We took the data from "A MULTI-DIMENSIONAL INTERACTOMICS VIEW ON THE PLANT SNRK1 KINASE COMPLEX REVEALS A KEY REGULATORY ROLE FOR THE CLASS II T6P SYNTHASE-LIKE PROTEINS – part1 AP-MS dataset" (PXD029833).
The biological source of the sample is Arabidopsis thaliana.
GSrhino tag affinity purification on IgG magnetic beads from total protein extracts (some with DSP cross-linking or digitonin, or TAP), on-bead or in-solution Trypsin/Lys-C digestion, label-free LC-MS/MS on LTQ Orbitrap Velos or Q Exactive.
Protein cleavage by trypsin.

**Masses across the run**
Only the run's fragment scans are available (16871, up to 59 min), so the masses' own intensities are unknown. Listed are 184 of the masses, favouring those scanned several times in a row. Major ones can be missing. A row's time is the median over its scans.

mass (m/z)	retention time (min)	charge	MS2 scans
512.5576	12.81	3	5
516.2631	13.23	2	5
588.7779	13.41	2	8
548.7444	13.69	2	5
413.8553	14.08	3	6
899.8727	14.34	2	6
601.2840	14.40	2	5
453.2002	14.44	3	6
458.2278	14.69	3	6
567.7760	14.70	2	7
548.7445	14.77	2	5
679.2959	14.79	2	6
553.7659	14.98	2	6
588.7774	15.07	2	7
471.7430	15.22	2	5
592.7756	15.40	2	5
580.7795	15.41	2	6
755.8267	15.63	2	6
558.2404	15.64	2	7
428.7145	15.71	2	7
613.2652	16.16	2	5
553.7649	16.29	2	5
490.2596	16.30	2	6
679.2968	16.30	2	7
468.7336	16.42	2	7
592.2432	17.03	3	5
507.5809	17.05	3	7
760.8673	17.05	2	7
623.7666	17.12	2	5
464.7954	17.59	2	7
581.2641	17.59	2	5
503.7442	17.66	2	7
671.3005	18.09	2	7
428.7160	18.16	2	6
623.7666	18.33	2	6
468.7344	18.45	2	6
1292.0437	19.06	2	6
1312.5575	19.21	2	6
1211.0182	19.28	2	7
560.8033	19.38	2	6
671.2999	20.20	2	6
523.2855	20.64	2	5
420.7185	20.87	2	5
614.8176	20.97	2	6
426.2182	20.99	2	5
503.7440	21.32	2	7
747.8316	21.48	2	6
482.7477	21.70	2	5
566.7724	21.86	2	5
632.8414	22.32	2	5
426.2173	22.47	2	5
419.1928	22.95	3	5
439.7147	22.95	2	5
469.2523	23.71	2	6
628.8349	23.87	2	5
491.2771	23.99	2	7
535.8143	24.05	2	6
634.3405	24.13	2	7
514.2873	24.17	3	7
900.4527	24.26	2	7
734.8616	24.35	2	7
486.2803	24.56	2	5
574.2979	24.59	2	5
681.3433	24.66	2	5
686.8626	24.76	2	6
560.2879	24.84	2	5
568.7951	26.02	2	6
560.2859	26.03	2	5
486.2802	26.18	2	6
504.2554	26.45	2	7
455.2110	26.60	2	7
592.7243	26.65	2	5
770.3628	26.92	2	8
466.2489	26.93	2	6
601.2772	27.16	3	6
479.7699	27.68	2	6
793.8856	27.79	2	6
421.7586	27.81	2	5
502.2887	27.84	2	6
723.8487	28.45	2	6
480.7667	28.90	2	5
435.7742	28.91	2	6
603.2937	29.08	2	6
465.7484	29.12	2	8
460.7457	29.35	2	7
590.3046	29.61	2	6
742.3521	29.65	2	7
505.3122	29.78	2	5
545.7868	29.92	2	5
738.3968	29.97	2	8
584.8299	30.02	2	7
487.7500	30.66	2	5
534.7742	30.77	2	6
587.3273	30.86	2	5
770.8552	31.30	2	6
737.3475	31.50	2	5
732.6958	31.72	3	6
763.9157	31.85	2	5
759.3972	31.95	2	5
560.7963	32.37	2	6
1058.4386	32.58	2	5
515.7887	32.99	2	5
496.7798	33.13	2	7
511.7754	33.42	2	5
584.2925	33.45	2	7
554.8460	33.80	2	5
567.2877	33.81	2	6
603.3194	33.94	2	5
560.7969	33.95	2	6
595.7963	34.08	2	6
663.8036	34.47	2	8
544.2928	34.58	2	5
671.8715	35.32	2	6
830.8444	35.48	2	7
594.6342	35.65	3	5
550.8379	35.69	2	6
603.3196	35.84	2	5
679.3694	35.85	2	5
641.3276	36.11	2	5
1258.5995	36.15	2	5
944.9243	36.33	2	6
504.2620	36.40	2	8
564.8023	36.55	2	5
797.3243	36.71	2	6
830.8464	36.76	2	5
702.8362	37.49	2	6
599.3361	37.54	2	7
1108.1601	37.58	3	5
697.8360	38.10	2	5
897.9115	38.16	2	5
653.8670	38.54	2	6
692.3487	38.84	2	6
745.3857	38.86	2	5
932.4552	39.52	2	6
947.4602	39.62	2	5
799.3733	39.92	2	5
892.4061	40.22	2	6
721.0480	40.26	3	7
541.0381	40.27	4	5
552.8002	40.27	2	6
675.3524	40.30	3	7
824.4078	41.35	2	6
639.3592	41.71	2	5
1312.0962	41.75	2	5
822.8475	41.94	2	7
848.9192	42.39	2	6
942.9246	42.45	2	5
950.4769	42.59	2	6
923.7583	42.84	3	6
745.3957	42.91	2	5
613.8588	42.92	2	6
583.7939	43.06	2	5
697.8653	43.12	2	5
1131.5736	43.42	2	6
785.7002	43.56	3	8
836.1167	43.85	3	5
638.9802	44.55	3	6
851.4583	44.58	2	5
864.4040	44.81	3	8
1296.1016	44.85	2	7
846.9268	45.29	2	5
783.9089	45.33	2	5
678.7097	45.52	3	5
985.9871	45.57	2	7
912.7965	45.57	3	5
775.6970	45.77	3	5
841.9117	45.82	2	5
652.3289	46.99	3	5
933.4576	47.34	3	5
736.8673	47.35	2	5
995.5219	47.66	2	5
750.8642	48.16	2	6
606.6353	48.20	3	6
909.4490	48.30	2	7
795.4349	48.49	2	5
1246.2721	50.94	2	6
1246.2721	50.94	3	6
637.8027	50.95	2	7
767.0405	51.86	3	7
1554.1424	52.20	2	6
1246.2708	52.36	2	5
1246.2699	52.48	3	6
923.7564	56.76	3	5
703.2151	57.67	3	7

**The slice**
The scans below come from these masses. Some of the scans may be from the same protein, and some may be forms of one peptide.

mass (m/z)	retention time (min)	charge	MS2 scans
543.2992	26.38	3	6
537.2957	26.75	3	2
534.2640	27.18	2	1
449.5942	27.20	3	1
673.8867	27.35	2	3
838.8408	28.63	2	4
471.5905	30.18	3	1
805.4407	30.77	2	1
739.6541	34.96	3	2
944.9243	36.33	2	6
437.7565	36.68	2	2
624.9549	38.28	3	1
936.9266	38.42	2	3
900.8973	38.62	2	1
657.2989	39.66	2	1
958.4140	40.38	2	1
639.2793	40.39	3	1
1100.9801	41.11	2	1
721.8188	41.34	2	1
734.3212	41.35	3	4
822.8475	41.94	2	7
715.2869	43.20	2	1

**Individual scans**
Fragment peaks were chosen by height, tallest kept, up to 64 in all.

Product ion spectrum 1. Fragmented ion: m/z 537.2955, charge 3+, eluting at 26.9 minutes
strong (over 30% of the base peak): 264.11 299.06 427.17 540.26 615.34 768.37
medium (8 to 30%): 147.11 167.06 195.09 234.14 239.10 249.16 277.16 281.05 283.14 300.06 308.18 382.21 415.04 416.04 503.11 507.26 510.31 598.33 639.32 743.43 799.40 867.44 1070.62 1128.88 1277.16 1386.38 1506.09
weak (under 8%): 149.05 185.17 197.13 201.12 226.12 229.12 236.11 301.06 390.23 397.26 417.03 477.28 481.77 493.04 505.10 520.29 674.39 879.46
Peptide: S(-h2o)GHYIVEVKPQGVSK [0.85]
Source protein: Probable alpha,alpha-trehalose-phosphate synthase [UDP-forming] 7 (TPS7, Q9LMI0)
Fragment annotation: y1 147.11 | y2 234.14 | y4 390.23 | y6 615.34 | y6^2 308.18 | y7 743.43 | y10 1070.62 | b3 264.11 | b4 427.17 | b5 540.26 | b6 639.32 | b7 768.37 | b8 867.44 | y6-NH3 598.33 | y9-H2O^2 477.28 | a3 236.11 | int(GH) 195.09 | int(VE-CO) 201.12 | int(PQ) 226.12 | int(VE) 229.12 | int(YI-CO) 249.16 | int(YI) 277.16 | int(PQG) 283.14 | int(PQGV) 382.21

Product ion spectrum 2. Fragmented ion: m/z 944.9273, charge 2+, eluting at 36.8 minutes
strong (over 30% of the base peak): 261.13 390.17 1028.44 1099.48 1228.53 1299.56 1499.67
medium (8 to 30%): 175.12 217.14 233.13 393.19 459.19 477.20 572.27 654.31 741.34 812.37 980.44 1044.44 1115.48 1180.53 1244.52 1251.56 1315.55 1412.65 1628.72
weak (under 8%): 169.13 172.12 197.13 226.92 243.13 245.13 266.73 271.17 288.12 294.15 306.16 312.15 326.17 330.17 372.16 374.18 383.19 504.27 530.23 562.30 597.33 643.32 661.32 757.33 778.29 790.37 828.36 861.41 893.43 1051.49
Peptide: M(ox)LESLAEASEASNFSMR [0.99]
Source protein: Probable alpha,alpha-trehalose-phosphate synthase [UDP-forming] 7 (TPS7, Q9LMI0)
Fragment annotation: y1 175.12 | y2 306.16 | y3 393.19 | y5 654.31 | y6 741.34 | y7 812.37 | y9 1028.44 | y10 1099.48 | y11 1228.53 | y12 1299.56 | y13 1412.65 | y14 1499.67 | y15 1628.72 | b2 261.13 | b3 390.17 | b4 477.20 | b6 661.32 | b7 790.37 | b8 861.41 | b2-CH4SO 197.13 | b3-CH4SO 326.17 | b3-H2O 372.16 | b4-H2O 459.19 | b5-H2O 572.27 | b6-CH4SO 597.33 | b6-H2O 643.32 | a2 233.13 | int(LE) 243.13 | int(EAS) 288.12 | int(LES-H2O) 312.15 | int(LES) 330.17

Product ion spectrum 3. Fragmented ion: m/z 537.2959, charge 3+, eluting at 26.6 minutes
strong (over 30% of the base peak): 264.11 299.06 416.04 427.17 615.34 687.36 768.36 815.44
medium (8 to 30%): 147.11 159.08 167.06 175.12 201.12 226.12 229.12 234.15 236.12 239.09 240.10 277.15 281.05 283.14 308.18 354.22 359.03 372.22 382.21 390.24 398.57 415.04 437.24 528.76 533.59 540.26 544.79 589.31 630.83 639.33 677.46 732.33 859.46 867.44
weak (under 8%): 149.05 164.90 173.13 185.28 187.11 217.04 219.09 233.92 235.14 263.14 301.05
The same precursor as scan 1 and at about the same time. Shared peaks include that scan's b6, b7, b8, y1, y2, y4, y6 and y6^2.
Peptide: S(-h2o)GHYIVEVKPQGVSK [0.85]
Source protein: Probable alpha,alpha-trehalose-phosphate synthase [UDP-forming] 7 (TPS7, Q9LMI0)
Fragment annotation: y1 147.11 | y2 234.15 | y4 390.24 | y6 615.34 | y6^2 308.18 | y7^2 372.22 | b3 264.11 | b4 427.17 | b5 540.26 | b6 639.33 | b7 768.36 | b8 867.44 | y4-NH3^2 187.11 | b12-NH3^2 630.83 | a3 236.12 | int(VE-CO) 201.12 | int(PQ) 226.12 | int(VE) 229.12 | int(YI) 277.15 | int(PQG) 283.14 | int(KPQ) 354.22 | int(PQGV) 382.21

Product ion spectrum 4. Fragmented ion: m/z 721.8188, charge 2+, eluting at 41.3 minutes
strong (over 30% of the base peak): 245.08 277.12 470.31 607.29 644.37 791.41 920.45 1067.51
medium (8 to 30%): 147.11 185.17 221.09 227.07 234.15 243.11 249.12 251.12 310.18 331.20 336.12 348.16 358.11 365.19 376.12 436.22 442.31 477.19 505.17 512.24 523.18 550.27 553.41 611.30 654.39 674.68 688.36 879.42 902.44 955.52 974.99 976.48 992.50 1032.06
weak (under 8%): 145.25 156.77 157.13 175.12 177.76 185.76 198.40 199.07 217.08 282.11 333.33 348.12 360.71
Peptide: EDMFEAIGNAMSK [0.99]
Source protein: Probable alpha,alpha-trehalose-phosphate synthase [UDP-forming] 7 (TPS7, Q9LMI0)
Fragment annotation: y1 147.11 | y2 234.15 | y3 365.19 | y4 436.22 | y5 550.27 | y6 607.29 | y8 791.41 | y9 920.45 | y10 1067.51 | b2 245.08 | b3 376.12 | b4 523.18 | y3-NH3 348.16 | y9-H2O 902.44 | b2-H2O 227.07 | b3-H2O 358.11 | b4-H2O 505.17 | a2 217.08 | a3 348.12 | int(GNA) 243.11 | int(FE-CO) 249.12 | int(FE) 277.12

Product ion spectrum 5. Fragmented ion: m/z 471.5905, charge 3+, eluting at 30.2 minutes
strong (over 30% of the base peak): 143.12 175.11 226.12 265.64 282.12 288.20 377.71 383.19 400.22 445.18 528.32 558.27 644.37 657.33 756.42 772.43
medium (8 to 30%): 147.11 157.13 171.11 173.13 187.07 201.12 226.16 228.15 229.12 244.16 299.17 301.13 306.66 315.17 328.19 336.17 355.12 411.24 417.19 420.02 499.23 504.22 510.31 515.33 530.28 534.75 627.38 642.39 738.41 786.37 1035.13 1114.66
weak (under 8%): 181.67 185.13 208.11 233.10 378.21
Peptide: SGHYIVEVKPQGV [0.99]
Source protein: Probable alpha,alpha-trehalose-phosphate synthase [UDP-forming] 7 (TPS7, Q9LMI0)
Fragment annotation: y4 400.22 | y5 528.32 | y6 627.38 | y7 756.42 | b3 282.12 | b4 445.18 | b5 558.27 | b6 657.33 | b7 786.37 | y4-NH3 383.19 | y7-H2O 738.41 | a4 417.19 | int(VE-CO) 201.12 | int(PQ) 226.12 | int(KP) 226.16 | int(VE) 229.12 | int(HY) 301.13 | int(KPQG) 411.24

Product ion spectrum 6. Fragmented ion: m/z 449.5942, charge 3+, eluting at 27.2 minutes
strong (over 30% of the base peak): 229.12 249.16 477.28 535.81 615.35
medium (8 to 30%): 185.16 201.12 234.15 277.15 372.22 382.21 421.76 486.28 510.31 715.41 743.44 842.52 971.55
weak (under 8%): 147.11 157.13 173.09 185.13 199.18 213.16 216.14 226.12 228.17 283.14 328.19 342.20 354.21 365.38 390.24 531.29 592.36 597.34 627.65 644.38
Compared with scan 1, the neutral mass is about 263.10 Da lighter. Recurring here: scan 1's y1, y2, y4, y6 and y7. Shifted by that mass: scan 1's b5 to 277.15 (b2 here).
Peptide: YIVEVKPQGVSK [0.99]
Source protein: Probable alpha,alpha-trehalose-phosphate synthase [UDP-forming] 7 (TPS7, Q9LMI0)
Fragment annotation: y1 147.11 | y2 234.15 | y4 390.24 | y6 615.35 | y7 743.44 | y7^2 372.22 | y8 842.52 | y8^2 421.76 | y9 971.55 | y9^2 486.28 | y10^2 535.81 | y11^2 592.36 | b2 277.15 | y2-H2O 216.14 | y6-H2O 597.34 | y9-H2O^2 477.28 | b6-NH3 715.41 | a2 249.16 | int(IV-CO) 185.16 | int(VE-CO) 201.12 | int(IV) 213.16 | int(PQ) 226.12 | int(VK) 228.17 | int(VE) 229.12 | int(PQG) 283.14 | int(VEV) 328.19 | int(IVE) 342.20 | int(KPQ) 354.21 | int(PQGV) 382.21

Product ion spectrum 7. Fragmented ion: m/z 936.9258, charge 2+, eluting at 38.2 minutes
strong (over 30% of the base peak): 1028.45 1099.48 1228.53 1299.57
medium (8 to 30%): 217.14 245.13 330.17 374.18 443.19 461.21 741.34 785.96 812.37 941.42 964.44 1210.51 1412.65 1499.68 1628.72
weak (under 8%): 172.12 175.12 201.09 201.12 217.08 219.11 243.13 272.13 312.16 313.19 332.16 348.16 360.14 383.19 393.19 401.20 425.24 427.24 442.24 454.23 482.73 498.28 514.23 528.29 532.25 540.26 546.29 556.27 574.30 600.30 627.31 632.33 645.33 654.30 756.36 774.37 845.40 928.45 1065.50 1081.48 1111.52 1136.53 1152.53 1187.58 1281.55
Relative to scan 2, this peptide measures about 16.00 Da lighter. The peaks in common include scan 2's y7, y9, y10, y11, y12, y13, y14 and y15. Moved by the same mass: scan 2's b4 to 461.21, b6 to 645.33, b7 to 774.37.
Peptide: MLESLAEASEASNFSMR [0.99]
Source protein: Probable alpha,alpha-trehalose-phosphate synthase [UDP-forming] 7 (TPS7, Q9LMI0)
Fragment annotation: y1 175.12 | y3 393.19 | y4 540.26 | y5 654.30 | y6 741.34 | y7 812.37 | y8 941.42 | y9 1028.45 | y10 1099.48 | y11 1228.53 | y12 1299.57 | y13 1412.65 | y14 1499.68 | y15 1628.72 | b2 245.13 | b3 374.18 | b4 461.21 | b6 645.33 | b7 774.37 | y10-H2O 1081.48 | y11-H2O 1210.51 | y12-H2O 1281.55 | b4-H2O 443.19 | b6-H2O 627.31 | b7-H2O 756.36 | a2 217.14 | int(AE) 201.09 | int(SL) 201.12 | int(ES) 217.08 | int(LE) 243.13 | int(AEA) 272.13 | int(LES-H2O) 312.16 | int(LES) 330.17 | int(ESLA) 401.20

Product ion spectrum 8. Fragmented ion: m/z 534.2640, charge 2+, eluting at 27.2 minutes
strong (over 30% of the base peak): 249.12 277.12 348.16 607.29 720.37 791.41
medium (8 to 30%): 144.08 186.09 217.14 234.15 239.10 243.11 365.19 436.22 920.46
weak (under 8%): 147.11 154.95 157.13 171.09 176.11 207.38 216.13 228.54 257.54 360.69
Against scan 4, this peptide measures about 375.11 Da lighter. Recurring here: that scan's y1, y2, y3, y6, y8 and y9.
Peptide: FEAIGNAMSK [0.99]
Source protein: Probable alpha,alpha-trehalose-phosphate synthase [UDP-forming] 7 (TPS7, Q9LMI0)
Fragment annotation: y1 147.11 | y2 234.15 | y3 365.19 | y6 607.29 | y7 720.37 | y7^2 360.69 | y8 791.41 | y9 920.46 | b2 277.12 | b3 348.16 | y2-H2O 216.13 | a2 249.12 | int(GNA) 243.11

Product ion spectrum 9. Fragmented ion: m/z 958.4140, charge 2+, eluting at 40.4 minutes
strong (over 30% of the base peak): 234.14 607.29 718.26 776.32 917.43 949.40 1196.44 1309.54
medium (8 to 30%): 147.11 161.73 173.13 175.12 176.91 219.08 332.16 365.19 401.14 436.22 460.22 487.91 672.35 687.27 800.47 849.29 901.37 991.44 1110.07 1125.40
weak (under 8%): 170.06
Compared with scan 4, this peptide measures about 473.19 Da heavier. The peaks in common include that scan's y1, y2, y3, y4 and y6. Moved by the same mass: scan 4's b2 to 718.26 (b6 here).
Peptide: DRSDEDMFEAIGNAMSK [0.99]
Source protein: Probable alpha,alpha-trehalose-phosphate synthase [UDP-forming] 7 (TPS7, Q9LMI0)
Fragment annotation: y1 147.11 | y2 234.14 | y3 365.19 | y4 436.22 | y6 607.29 | b6 718.26 | b9 1125.40 | b10 1196.44 | b11 1309.54 | b14^2 776.32 | precursor-H2O^2 949.40 | int(MS) 219.08

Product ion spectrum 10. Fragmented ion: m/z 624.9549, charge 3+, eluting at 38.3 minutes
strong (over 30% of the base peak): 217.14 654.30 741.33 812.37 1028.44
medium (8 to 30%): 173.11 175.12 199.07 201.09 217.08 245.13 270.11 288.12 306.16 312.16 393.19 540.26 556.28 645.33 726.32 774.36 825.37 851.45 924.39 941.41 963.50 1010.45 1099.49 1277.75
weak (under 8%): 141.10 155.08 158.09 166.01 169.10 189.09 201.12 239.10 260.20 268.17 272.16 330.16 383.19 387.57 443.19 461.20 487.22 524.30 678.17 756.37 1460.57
The same neutral mass as scan 7, at another charge and at about the same time. Recurring here: that scan's y3, y4, y5, y6, y7, y8, y9 and y10.
Peptide: MLESLAEASEASNFSMR [0.99]
Source protein: Probable alpha,alpha-trehalose-phosphate synthase [UDP-forming] 7 (TPS7, Q9LMI0)
Fragment annotation: y1 175.12 | y2 306.16 | y3 393.19 | y4 540.26 | y5 654.30 | y6 741.33 | y7 812.37 | y8 941.41 | y9 1028.44 | y10 1099.49 | b2 245.13 | b4 461.20 | b6 645.33 | b7 774.36 | y1-NH3 158.09 | y8-NH3 924.39 | y9-H2O 1010.45 | b4-H2O 443.19 | b5-H2O 556.28 | b7-H2O 756.37 | a2 217.14 | int(ES-CO) 189.09 | int(ES-H2O) 199.07 | int(AE) 201.09 | int(SL) 201.12 | int(ES) 217.08 | int(EAS-H2O) 270.11 | int(EAS) 288.12 | int(LES-H2O) 312.16 | int(LES) 330.16

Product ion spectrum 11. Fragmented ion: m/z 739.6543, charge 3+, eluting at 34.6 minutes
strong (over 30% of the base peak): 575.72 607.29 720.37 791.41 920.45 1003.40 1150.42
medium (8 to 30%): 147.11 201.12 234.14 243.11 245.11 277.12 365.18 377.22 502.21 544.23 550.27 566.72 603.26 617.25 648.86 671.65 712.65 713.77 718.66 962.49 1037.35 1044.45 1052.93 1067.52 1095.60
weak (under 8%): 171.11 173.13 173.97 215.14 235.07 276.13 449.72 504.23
Against scan 9, the neutral mass is about 301.13 Da heavier. Recurring here: scan 9's y1, y2, y3 and y6.
Peptide: IGDDRSDEDM(ox)FEAIGNAMSK [0.99]
Source protein: Probable alpha,alpha-trehalose-phosphate synthase [UDP-forming] 7 (TPS7, Q9LMI0)
Fragment annotation: y1 147.11 | y2 234.14 | y3 365.18 | y5 550.27 | y6 607.29 | y7 720.37 | y8 791.41 | y9 920.45 | y10 1067.52 | b2 171.11 | b9 1003.40 | b9^2 502.21 | b10 1150.42 | b10^2 575.72 | b12^2 713.77 | b10-H2O^2 566.72 | int(GNA) 243.11 | int(FE) 277.12

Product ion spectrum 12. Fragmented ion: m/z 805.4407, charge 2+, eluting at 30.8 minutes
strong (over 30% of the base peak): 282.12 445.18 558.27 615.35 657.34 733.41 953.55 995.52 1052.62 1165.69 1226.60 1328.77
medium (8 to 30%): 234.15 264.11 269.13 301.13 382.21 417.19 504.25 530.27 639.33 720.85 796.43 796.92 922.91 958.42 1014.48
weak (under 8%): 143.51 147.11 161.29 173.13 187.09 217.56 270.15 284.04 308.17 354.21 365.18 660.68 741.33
Same neutral mass as scan 3, at another charge, but 4 min later. A modification may sit on another residue here, which would move the fragments between the two sites. Shared peaks include that scan's y1, y2 and y6.
Peptide: SGHYIVE(-h2o)VKPQGVSK [0.85]
Source protein: Probable alpha,alpha-trehalose-phosphate synthase [UDP-forming] 7 (TPS7, Q9LMI0)
Fragment annotation: y1 147.11 | y2 234.15 | y6 615.35 | y9 953.55 | y10 1052.62 | y11 1165.69 | y12 1328.77 | y13^2 733.41 | b3 282.12 | b4 445.18 | b5 558.27 | b6 657.34 | b9 995.52 | b12^2 639.33 | b3-H2O 264.11 | a4 417.19 | a5 530.27 | precursor-H2O^2 796.43 | precursor-NH3^2 796.92 | int(HY) 301.13 | int(KPQ) 354.21 | int(PQGV) 382.21

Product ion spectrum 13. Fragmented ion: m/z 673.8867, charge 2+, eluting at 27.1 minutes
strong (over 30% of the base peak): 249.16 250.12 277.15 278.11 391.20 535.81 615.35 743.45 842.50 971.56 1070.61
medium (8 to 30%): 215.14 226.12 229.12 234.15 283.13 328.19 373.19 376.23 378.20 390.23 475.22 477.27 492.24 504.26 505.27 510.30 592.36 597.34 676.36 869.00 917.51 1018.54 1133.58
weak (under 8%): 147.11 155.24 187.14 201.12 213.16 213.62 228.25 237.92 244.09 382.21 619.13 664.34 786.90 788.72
Same neutral mass as scan 6, at another charge and at about the same time. Shared peaks include that scan's y2, y4, y6, y7, y8, y9, y10^2 and y11^2.
Peptide: YIVEVKPQGVSK [0.99]
Source protein: Probable alpha,alpha-trehalose-phosphate synthase [UDP-forming] 7 (TPS7, Q9LMI0)
Fragment annotation: y1 147.11 | y2 234.15 | y4 390.23 | y6 615.35 | y7 743.45 | y8 842.50 | y9 971.56 | y10 1070.61 | y10^2 535.81 | y11^2 592.36 | b2 277.15 | b3 376.23 | b4 505.27 | y6-H2O 597.34 | y9-H2O^2 477.27 | a2 249.16 | int(IV) 213.16 | int(PQ) 226.12 | int(VE) 229.12 | int(VEV) 328.19 | int(PQGV) 382.21

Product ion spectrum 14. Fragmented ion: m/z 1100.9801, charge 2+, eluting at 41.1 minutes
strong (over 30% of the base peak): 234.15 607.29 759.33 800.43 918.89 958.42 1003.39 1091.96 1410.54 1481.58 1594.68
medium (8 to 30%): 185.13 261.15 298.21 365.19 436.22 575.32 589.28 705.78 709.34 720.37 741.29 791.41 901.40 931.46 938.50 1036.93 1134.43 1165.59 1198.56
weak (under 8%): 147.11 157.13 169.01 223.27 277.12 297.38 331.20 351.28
Compared with scan 11, the neutral mass is about 16.00 Da lighter. Shared peaks include scan 11's b9, y1, y2, y3, y6, y7 and y8. Shifted by that mass, divided by the ion's charge: scan 11's b10 to 1134.43, b12^2 to 705.78.
Peptide: IGDDRSDEDMFEAIGNAMSK [0.99]
Source protein: Probable alpha,alpha-trehalose-phosphate synthase [UDP-forming] 7 (TPS7, Q9LMI0)
Fragment annotation: y1 147.11 | y2 234.15 | y3 365.19 | y4 436.22 | y6 607.29 | y7 720.37 | y8 791.41 | y11 1198.56 | y17^2 958.42 | b7 759.33 | b9 1003.39 | b10 1134.43 | b12 1410.54 | b12^2 705.78 | b13 1481.58 | b13^2 741.29 | b14 1594.68 | b17^2 918.89 | y6-H2O 589.28 | precursor-H2O^2 1091.96 | int(AI-CO) 157.13 | int(AI) 185.13 | int(FE) 277.12

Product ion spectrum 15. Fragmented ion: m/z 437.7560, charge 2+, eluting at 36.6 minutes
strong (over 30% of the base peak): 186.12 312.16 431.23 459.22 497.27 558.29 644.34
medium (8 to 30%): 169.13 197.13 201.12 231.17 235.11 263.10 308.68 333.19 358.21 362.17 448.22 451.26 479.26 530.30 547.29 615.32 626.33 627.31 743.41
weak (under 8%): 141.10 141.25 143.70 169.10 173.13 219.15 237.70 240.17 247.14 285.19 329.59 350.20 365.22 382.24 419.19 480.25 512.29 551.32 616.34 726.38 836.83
Peptide: GKPVDFVL [0.98]
Source protein: Probable alpha,alpha-trehalose-phosphate synthase [UDP-forming] 7 (TPS7, Q9LMI0)
Fragment annotation: y2 231.17 | b2 186.12 | b4 382.24 | b5 497.27 | b6 644.34 | b7 743.41 | b2-NH3 169.10 | b4-NH3 365.22 | b5-H2O 479.26 | b5-NH3 480.25 | b6-H2O 626.33 | b6-NH3 627.31 | b7-NH3 726.38 | int(PVD) 312.16 | int(VDF) 362.17 | int(PVDF) 459.22 | int(PVDFV) 558.29

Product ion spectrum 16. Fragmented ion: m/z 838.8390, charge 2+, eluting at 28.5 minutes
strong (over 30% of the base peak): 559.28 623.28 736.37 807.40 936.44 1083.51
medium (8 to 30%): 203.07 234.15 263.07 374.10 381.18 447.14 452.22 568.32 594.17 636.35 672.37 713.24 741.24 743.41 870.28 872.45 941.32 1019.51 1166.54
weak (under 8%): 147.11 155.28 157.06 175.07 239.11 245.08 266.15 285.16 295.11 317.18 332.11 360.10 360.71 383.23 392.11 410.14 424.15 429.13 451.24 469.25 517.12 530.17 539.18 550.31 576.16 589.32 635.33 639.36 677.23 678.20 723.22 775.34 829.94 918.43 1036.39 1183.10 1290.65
Peptide: SDEDM(ox)FEAIGNAM(ox)SK [0.99]
Source protein: Probable alpha,alpha-trehalose-phosphate synthase [UDP-forming] 7 (TPS7, Q9LMI0)
Fragment annotation: y1 147.11 | y2 234.15 | y3 381.18 | y4 452.22 | y6 623.28 | y7 736.37 | y8 807.40 | y9 936.44 | y10 1083.51 | b2 203.07 | b3 332.11 | b4 447.14 | b5 594.17 | b6 741.24 | b7 870.28 | b8 941.32 | y3-CH4SO 317.18 | y6-CH4SO 559.28 | y7-CH4SO 672.37 | y9-CH4SO 872.45 | y9-H2O 918.43 | y10-CH4SO 1019.51 | b4-H2O 429.13 | b5-CH4SO 530.17 | b5-H2O 576.16 | b6-H2O 723.22 | b9-H2O 1036.39 | a2 175.07 | a6 713.24 | int(DE) 245.08 | int(DM(ox)) 263.07 | int(M(ox)F) 295.11 | int(DED) 360.10 | int(EDM(ox)-H2O) 374.10 | int(EDM(ox)) 392.11 | int(DM(ox)F) 410.14 | int(M(ox)FE) 424.15 | int(EDM(ox)F) 539.18

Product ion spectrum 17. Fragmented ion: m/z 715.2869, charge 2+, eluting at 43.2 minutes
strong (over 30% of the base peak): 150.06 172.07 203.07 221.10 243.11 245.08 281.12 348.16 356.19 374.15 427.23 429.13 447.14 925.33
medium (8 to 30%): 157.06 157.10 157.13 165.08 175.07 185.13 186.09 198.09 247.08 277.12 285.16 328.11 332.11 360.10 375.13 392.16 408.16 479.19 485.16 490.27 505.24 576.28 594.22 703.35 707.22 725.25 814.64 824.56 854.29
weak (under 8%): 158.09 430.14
Relative to scan 16, the neutral mass is about 247.10 Da lighter. The peaks in common include that scan's b2, b3 and b4.
Peptide: SDEDMFEAIGNAM [0.99]
Source protein: Probable alpha,alpha-trehalose-phosphate synthase [UDP-forming] 7 (TPS7, Q9LMI0)
Fragment annotation: y1 150.06 | y2 221.10 | y4 392.16 | y5 505.24 | y6 576.28 | b2 203.07 | b3 332.11 | b4 447.14 | b6 725.25 | b7 854.29 | b8 925.33 | y4-H2O 374.15 | y4-NH3 375.13 | b4-H2O 429.13 | a2 175.07 | int(AI-CO) 157.13 | int(NA-CO) 158.09 | int(GN) 172.07 | int(AI) 185.13 | int(NA) 186.09 | int(GNA) 243.11 | int(DE) 245.08 | int(DM) 247.08 | int(FE) 277.12 | int(IGN) 285.16 | int(FEA) 348.16 | int(AIGN) 356.19 | int(DED) 360.10 | int(MFE) 408.16

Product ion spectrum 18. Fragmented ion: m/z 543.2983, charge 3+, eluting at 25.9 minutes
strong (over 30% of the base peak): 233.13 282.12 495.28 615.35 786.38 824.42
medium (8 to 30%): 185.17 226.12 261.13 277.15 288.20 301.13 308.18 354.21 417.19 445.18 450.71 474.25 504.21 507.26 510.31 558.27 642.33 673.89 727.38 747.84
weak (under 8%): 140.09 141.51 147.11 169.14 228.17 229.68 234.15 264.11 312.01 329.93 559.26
Against scan 12, this peptide measures about 18.01 Da heavier. Shared peaks include scan 12's b3, b4, b5, y1, y2 and y6.
Peptide: SGHYIVEVKPQGVSK [0.99]
Source protein: Probable alpha,alpha-trehalose-phosphate synthase [UDP-forming] 7 (TPS7, Q9LMI0)
Fragment annotation: y1 147.11 | y2 234.15 | y6 615.35 | y6^2 308.18 | y12^2 673.89 | y13^3 495.28 | b3 282.12 | b4 445.18 | b5 558.27 | b7 786.38 | b3-H2O 264.11 | a4 417.19 | int(PQ) 226.12 | int(VK) 228.17 | int(KPQ) 354.21

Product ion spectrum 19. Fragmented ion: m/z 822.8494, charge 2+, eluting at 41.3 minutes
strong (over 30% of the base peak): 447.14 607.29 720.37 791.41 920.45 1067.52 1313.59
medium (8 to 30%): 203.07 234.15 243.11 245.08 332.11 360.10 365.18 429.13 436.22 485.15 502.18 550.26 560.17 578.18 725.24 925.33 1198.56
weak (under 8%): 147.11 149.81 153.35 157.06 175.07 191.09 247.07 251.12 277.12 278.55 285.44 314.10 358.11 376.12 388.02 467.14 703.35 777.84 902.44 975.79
Against scan 16, the neutral mass is about 31.98 Da lighter. Recurring here: scan 16's b2, b3, b4, y1 and y2.
Peptide: SDEDMFEAIGNAMSK [0.99]
Source protein: Probable alpha,alpha-trehalose-phosphate synthase [UDP-forming] 7 (TPS7, Q9LMI0)
Fragment annotation: y1 147.11 | y2 234.15 | y3 365.18 | y4 436.22 | y5 550.26 | y6 607.29 | y7 720.37 | y8 791.41 | y9 920.45 | y10 1067.52 | y11 1198.56 | y12 1313.59 | b2 203.07 | b3 332.11 | b4 447.14 | b5 578.18 | b6 725.24 | b8 925.33 | y7-NH3 703.35 | y9-H2O 902.44 | b3-H2O 314.10 | b4-H2O 429.13 | b5-H2O 560.17 | a2 175.07 | int(GNA) 243.11 | int(DE) 245.08 | int(DM) 247.07 | int(FE) 277.12 | int(EDM-H2O) 358.11 | int(DED) 360.10 | int(EDM) 376.12

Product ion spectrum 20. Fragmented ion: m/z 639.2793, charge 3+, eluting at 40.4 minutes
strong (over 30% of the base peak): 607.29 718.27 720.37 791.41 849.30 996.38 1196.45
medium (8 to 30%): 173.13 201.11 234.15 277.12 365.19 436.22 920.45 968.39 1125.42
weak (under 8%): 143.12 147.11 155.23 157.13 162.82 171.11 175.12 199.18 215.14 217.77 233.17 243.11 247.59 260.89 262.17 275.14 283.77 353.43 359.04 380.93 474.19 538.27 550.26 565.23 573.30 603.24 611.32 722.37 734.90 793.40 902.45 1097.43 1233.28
Same neutral mass as scan 9, at another charge and at about the same time. Recurring here: that scan's b6, b9, b10, y1, y2, y3, y4 and y6.
Peptide: DRSDEDMFEAIGNAMSK [0.99]
Source protein: Probable alpha,alpha-trehalose-phosphate synthase [UDP-forming] 7 (TPS7, Q9LMI0)
Fragment annotation: y1 147.11 | y2 234.15 | y3 365.19 | y4 436.22 | y5 550.26 | y6 607.29 | y7 720.37 | y8 791.41 | y9 920.45 | b4 474.19 | b5 603.24 | b6 718.27 | b7 849.30 | b8 996.38 | b9 1125.42 | b10 1196.45 | y9-H2O 902.45 | a9 1097.43 | int(IG-CO) 143.12 | int(IG) 171.11 | int(GNA) 243.11 | int(FE) 277.12

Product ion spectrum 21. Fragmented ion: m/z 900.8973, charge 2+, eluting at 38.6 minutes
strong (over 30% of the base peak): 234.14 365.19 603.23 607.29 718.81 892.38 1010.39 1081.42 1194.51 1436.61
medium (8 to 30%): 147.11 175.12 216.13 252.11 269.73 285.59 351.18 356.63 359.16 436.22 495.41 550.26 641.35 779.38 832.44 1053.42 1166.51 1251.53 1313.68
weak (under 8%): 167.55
Against scan 9, the neutral mass is about 115.03 Da lighter. Recurring here: scan 9's y1, y2, y3, y4 and y6. Moved by the same mass, divided by the ion's charge: that scan's b6 to 603.23 (b5 here), b9 to 1010.39 (b8 here), b10 to 1081.42 (b9 here), b11 to 1194.51 (b10 here), b14^2 to 718.81 (b13^2 here).
Peptide: RSDEDMFEAIGNAMSK [0.99]
Source protein: Probable alpha,alpha-trehalose-phosphate synthase [UDP-forming] 7 (TPS7, Q9LMI0)
Fragment annotation: y1 147.11 | y2 234.14 | y3 365.19 | y4 436.22 | y5 550.26 | y6 607.29 | b3 359.16 | b5 603.23 | b8 1010.39 | b9 1081.42 | b10 1194.51 | b11 1251.53 | b13 1436.61 | b13^2 718.81 | y2-H2O 216.13 | a10 1166.51 | precursor-NH3^2 892.38

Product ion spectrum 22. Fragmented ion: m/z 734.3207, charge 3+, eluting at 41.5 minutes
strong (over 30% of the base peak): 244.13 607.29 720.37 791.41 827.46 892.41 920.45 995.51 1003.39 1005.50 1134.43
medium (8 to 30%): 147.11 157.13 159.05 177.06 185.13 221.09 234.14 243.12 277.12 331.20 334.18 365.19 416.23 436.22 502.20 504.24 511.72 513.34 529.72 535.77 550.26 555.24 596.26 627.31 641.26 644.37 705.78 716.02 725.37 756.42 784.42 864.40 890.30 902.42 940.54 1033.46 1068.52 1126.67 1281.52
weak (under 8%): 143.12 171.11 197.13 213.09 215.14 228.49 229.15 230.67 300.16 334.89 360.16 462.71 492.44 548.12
The same neutral mass as scan 14, at another charge and at about the same time. Recurring here: scan 14's b12^2, y1, y2, y3, y4, y6, y7 and y8.
Peptide: IGDDRSDEDMFEAIGNAMSK [0.99]
Source protein: Probable alpha,alpha-trehalose-phosphate synthase [UDP-forming] 7 (TPS7, Q9LMI0)
Fragment annotation: y1 147.11 | y2 234.14 | y3 365.19 | y4 436.22 | y5 550.26 | y6 607.29 | y7 720.37 | y8 791.41 | y9 920.45 | b2 171.11 | b9 1003.39 | b9^2 502.20 | b10 1134.43 | b11 1281.52 | b11^2 641.26 | b12^2 705.78 | a2 143.12 | int(AI-CO) 157.13 | int(AI) 185.13 | int(FE) 277.12

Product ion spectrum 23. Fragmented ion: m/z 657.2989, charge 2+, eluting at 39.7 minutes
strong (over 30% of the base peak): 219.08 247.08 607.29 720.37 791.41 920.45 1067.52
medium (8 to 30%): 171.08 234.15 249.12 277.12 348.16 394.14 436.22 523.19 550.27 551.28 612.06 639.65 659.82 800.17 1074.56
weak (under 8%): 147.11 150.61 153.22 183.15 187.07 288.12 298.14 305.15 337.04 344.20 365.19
Compared with scan 4, the neutral mass is about 129.04 Da lighter. Recurring here: that scan's y2, y3, y4, y5, y6, y8, y9 and y10. Shifted by that mass: scan 4's b3 to 247.08 (b2 here), b4 to 394.14 (b3 here).
Peptide: DMFEAIGNAMSK [0.99]
Source protein: Probable alpha,alpha-trehalose-phosphate synthase [UDP-forming] 7 (TPS7, Q9LMI0)
Fragment annotation: y1 147.11 | y2 234.15 | y3 365.19 | y4 436.22 | y5 550.27 | y6 607.29 | y7 720.37 | y8 791.41 | y9 920.45 | y10 1067.52 | b2 247.08 | b3 394.14 | b4 523.19 | y3-NH3 348.16 | a2 219.08 | int(FE-CO) 249.12 | int(FE) 277.12

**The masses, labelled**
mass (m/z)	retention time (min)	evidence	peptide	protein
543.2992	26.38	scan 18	SGHYIVEVKPQGVSK	TPS7
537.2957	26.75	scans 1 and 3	S(-h2o)GHYIVEVKPQGVSK	TPS7
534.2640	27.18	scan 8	FEAIGNAMSK	TPS7
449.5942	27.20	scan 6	YIVEVKPQGVSK	TPS7
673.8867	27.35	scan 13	YIVEVKPQGVSK	TPS7
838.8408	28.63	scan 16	SDEDM(ox)FEAIGNAM(ox)SK	TPS7
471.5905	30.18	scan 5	SGHYIVEVKPQGV	TPS7
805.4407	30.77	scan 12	SGHYIVE(-h2o)VKPQGVSK	TPS7
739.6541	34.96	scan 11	IGDDRSDEDM(ox)FEAIGNAMSK	TPS7
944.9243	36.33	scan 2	M(ox)LESLAEASEASNFSMR	TPS7
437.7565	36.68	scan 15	GKPVDFVL	TPS7
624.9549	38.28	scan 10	MLESLAEASEASNFSMR	TPS7
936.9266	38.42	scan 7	MLESLAEASEASNFSMR	TPS7
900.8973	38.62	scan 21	RSDEDMFEAIGNAMSK	TPS7
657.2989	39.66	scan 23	DMFEAIGNAMSK	TPS7
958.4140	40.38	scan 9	DRSDEDMFEAIGNAMSK	TPS7
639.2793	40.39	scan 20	DRSDEDMFEAIGNAMSK	TPS7
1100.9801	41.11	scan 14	IGDDRSDEDMFEAIGNAMSK	TPS7
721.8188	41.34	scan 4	EDMFEAIGNAMSK	TPS7
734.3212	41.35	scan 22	IGDDRSDEDMFEAIGNAMSK	TPS7
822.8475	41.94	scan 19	SDEDMFEAIGNAMSK	TPS7
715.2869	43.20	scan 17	SDEDMFEAIGNAM	TPS7

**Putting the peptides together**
- Scans 1, 2, 3, 4, 5, 6, 7, 8, 9, 10, 11, 12, 13, 14, 15, 16, 17, 18, 19, 20, 21, 22 and 23: 13 peptides of Probable alpha,alpha-trehalose-phosphate synthase [UDP-forming] 7 (TPS7, Q9LMI0). These scans cover residues 738-752, 767-774, 776-795 and 829-845 of its 851 residues.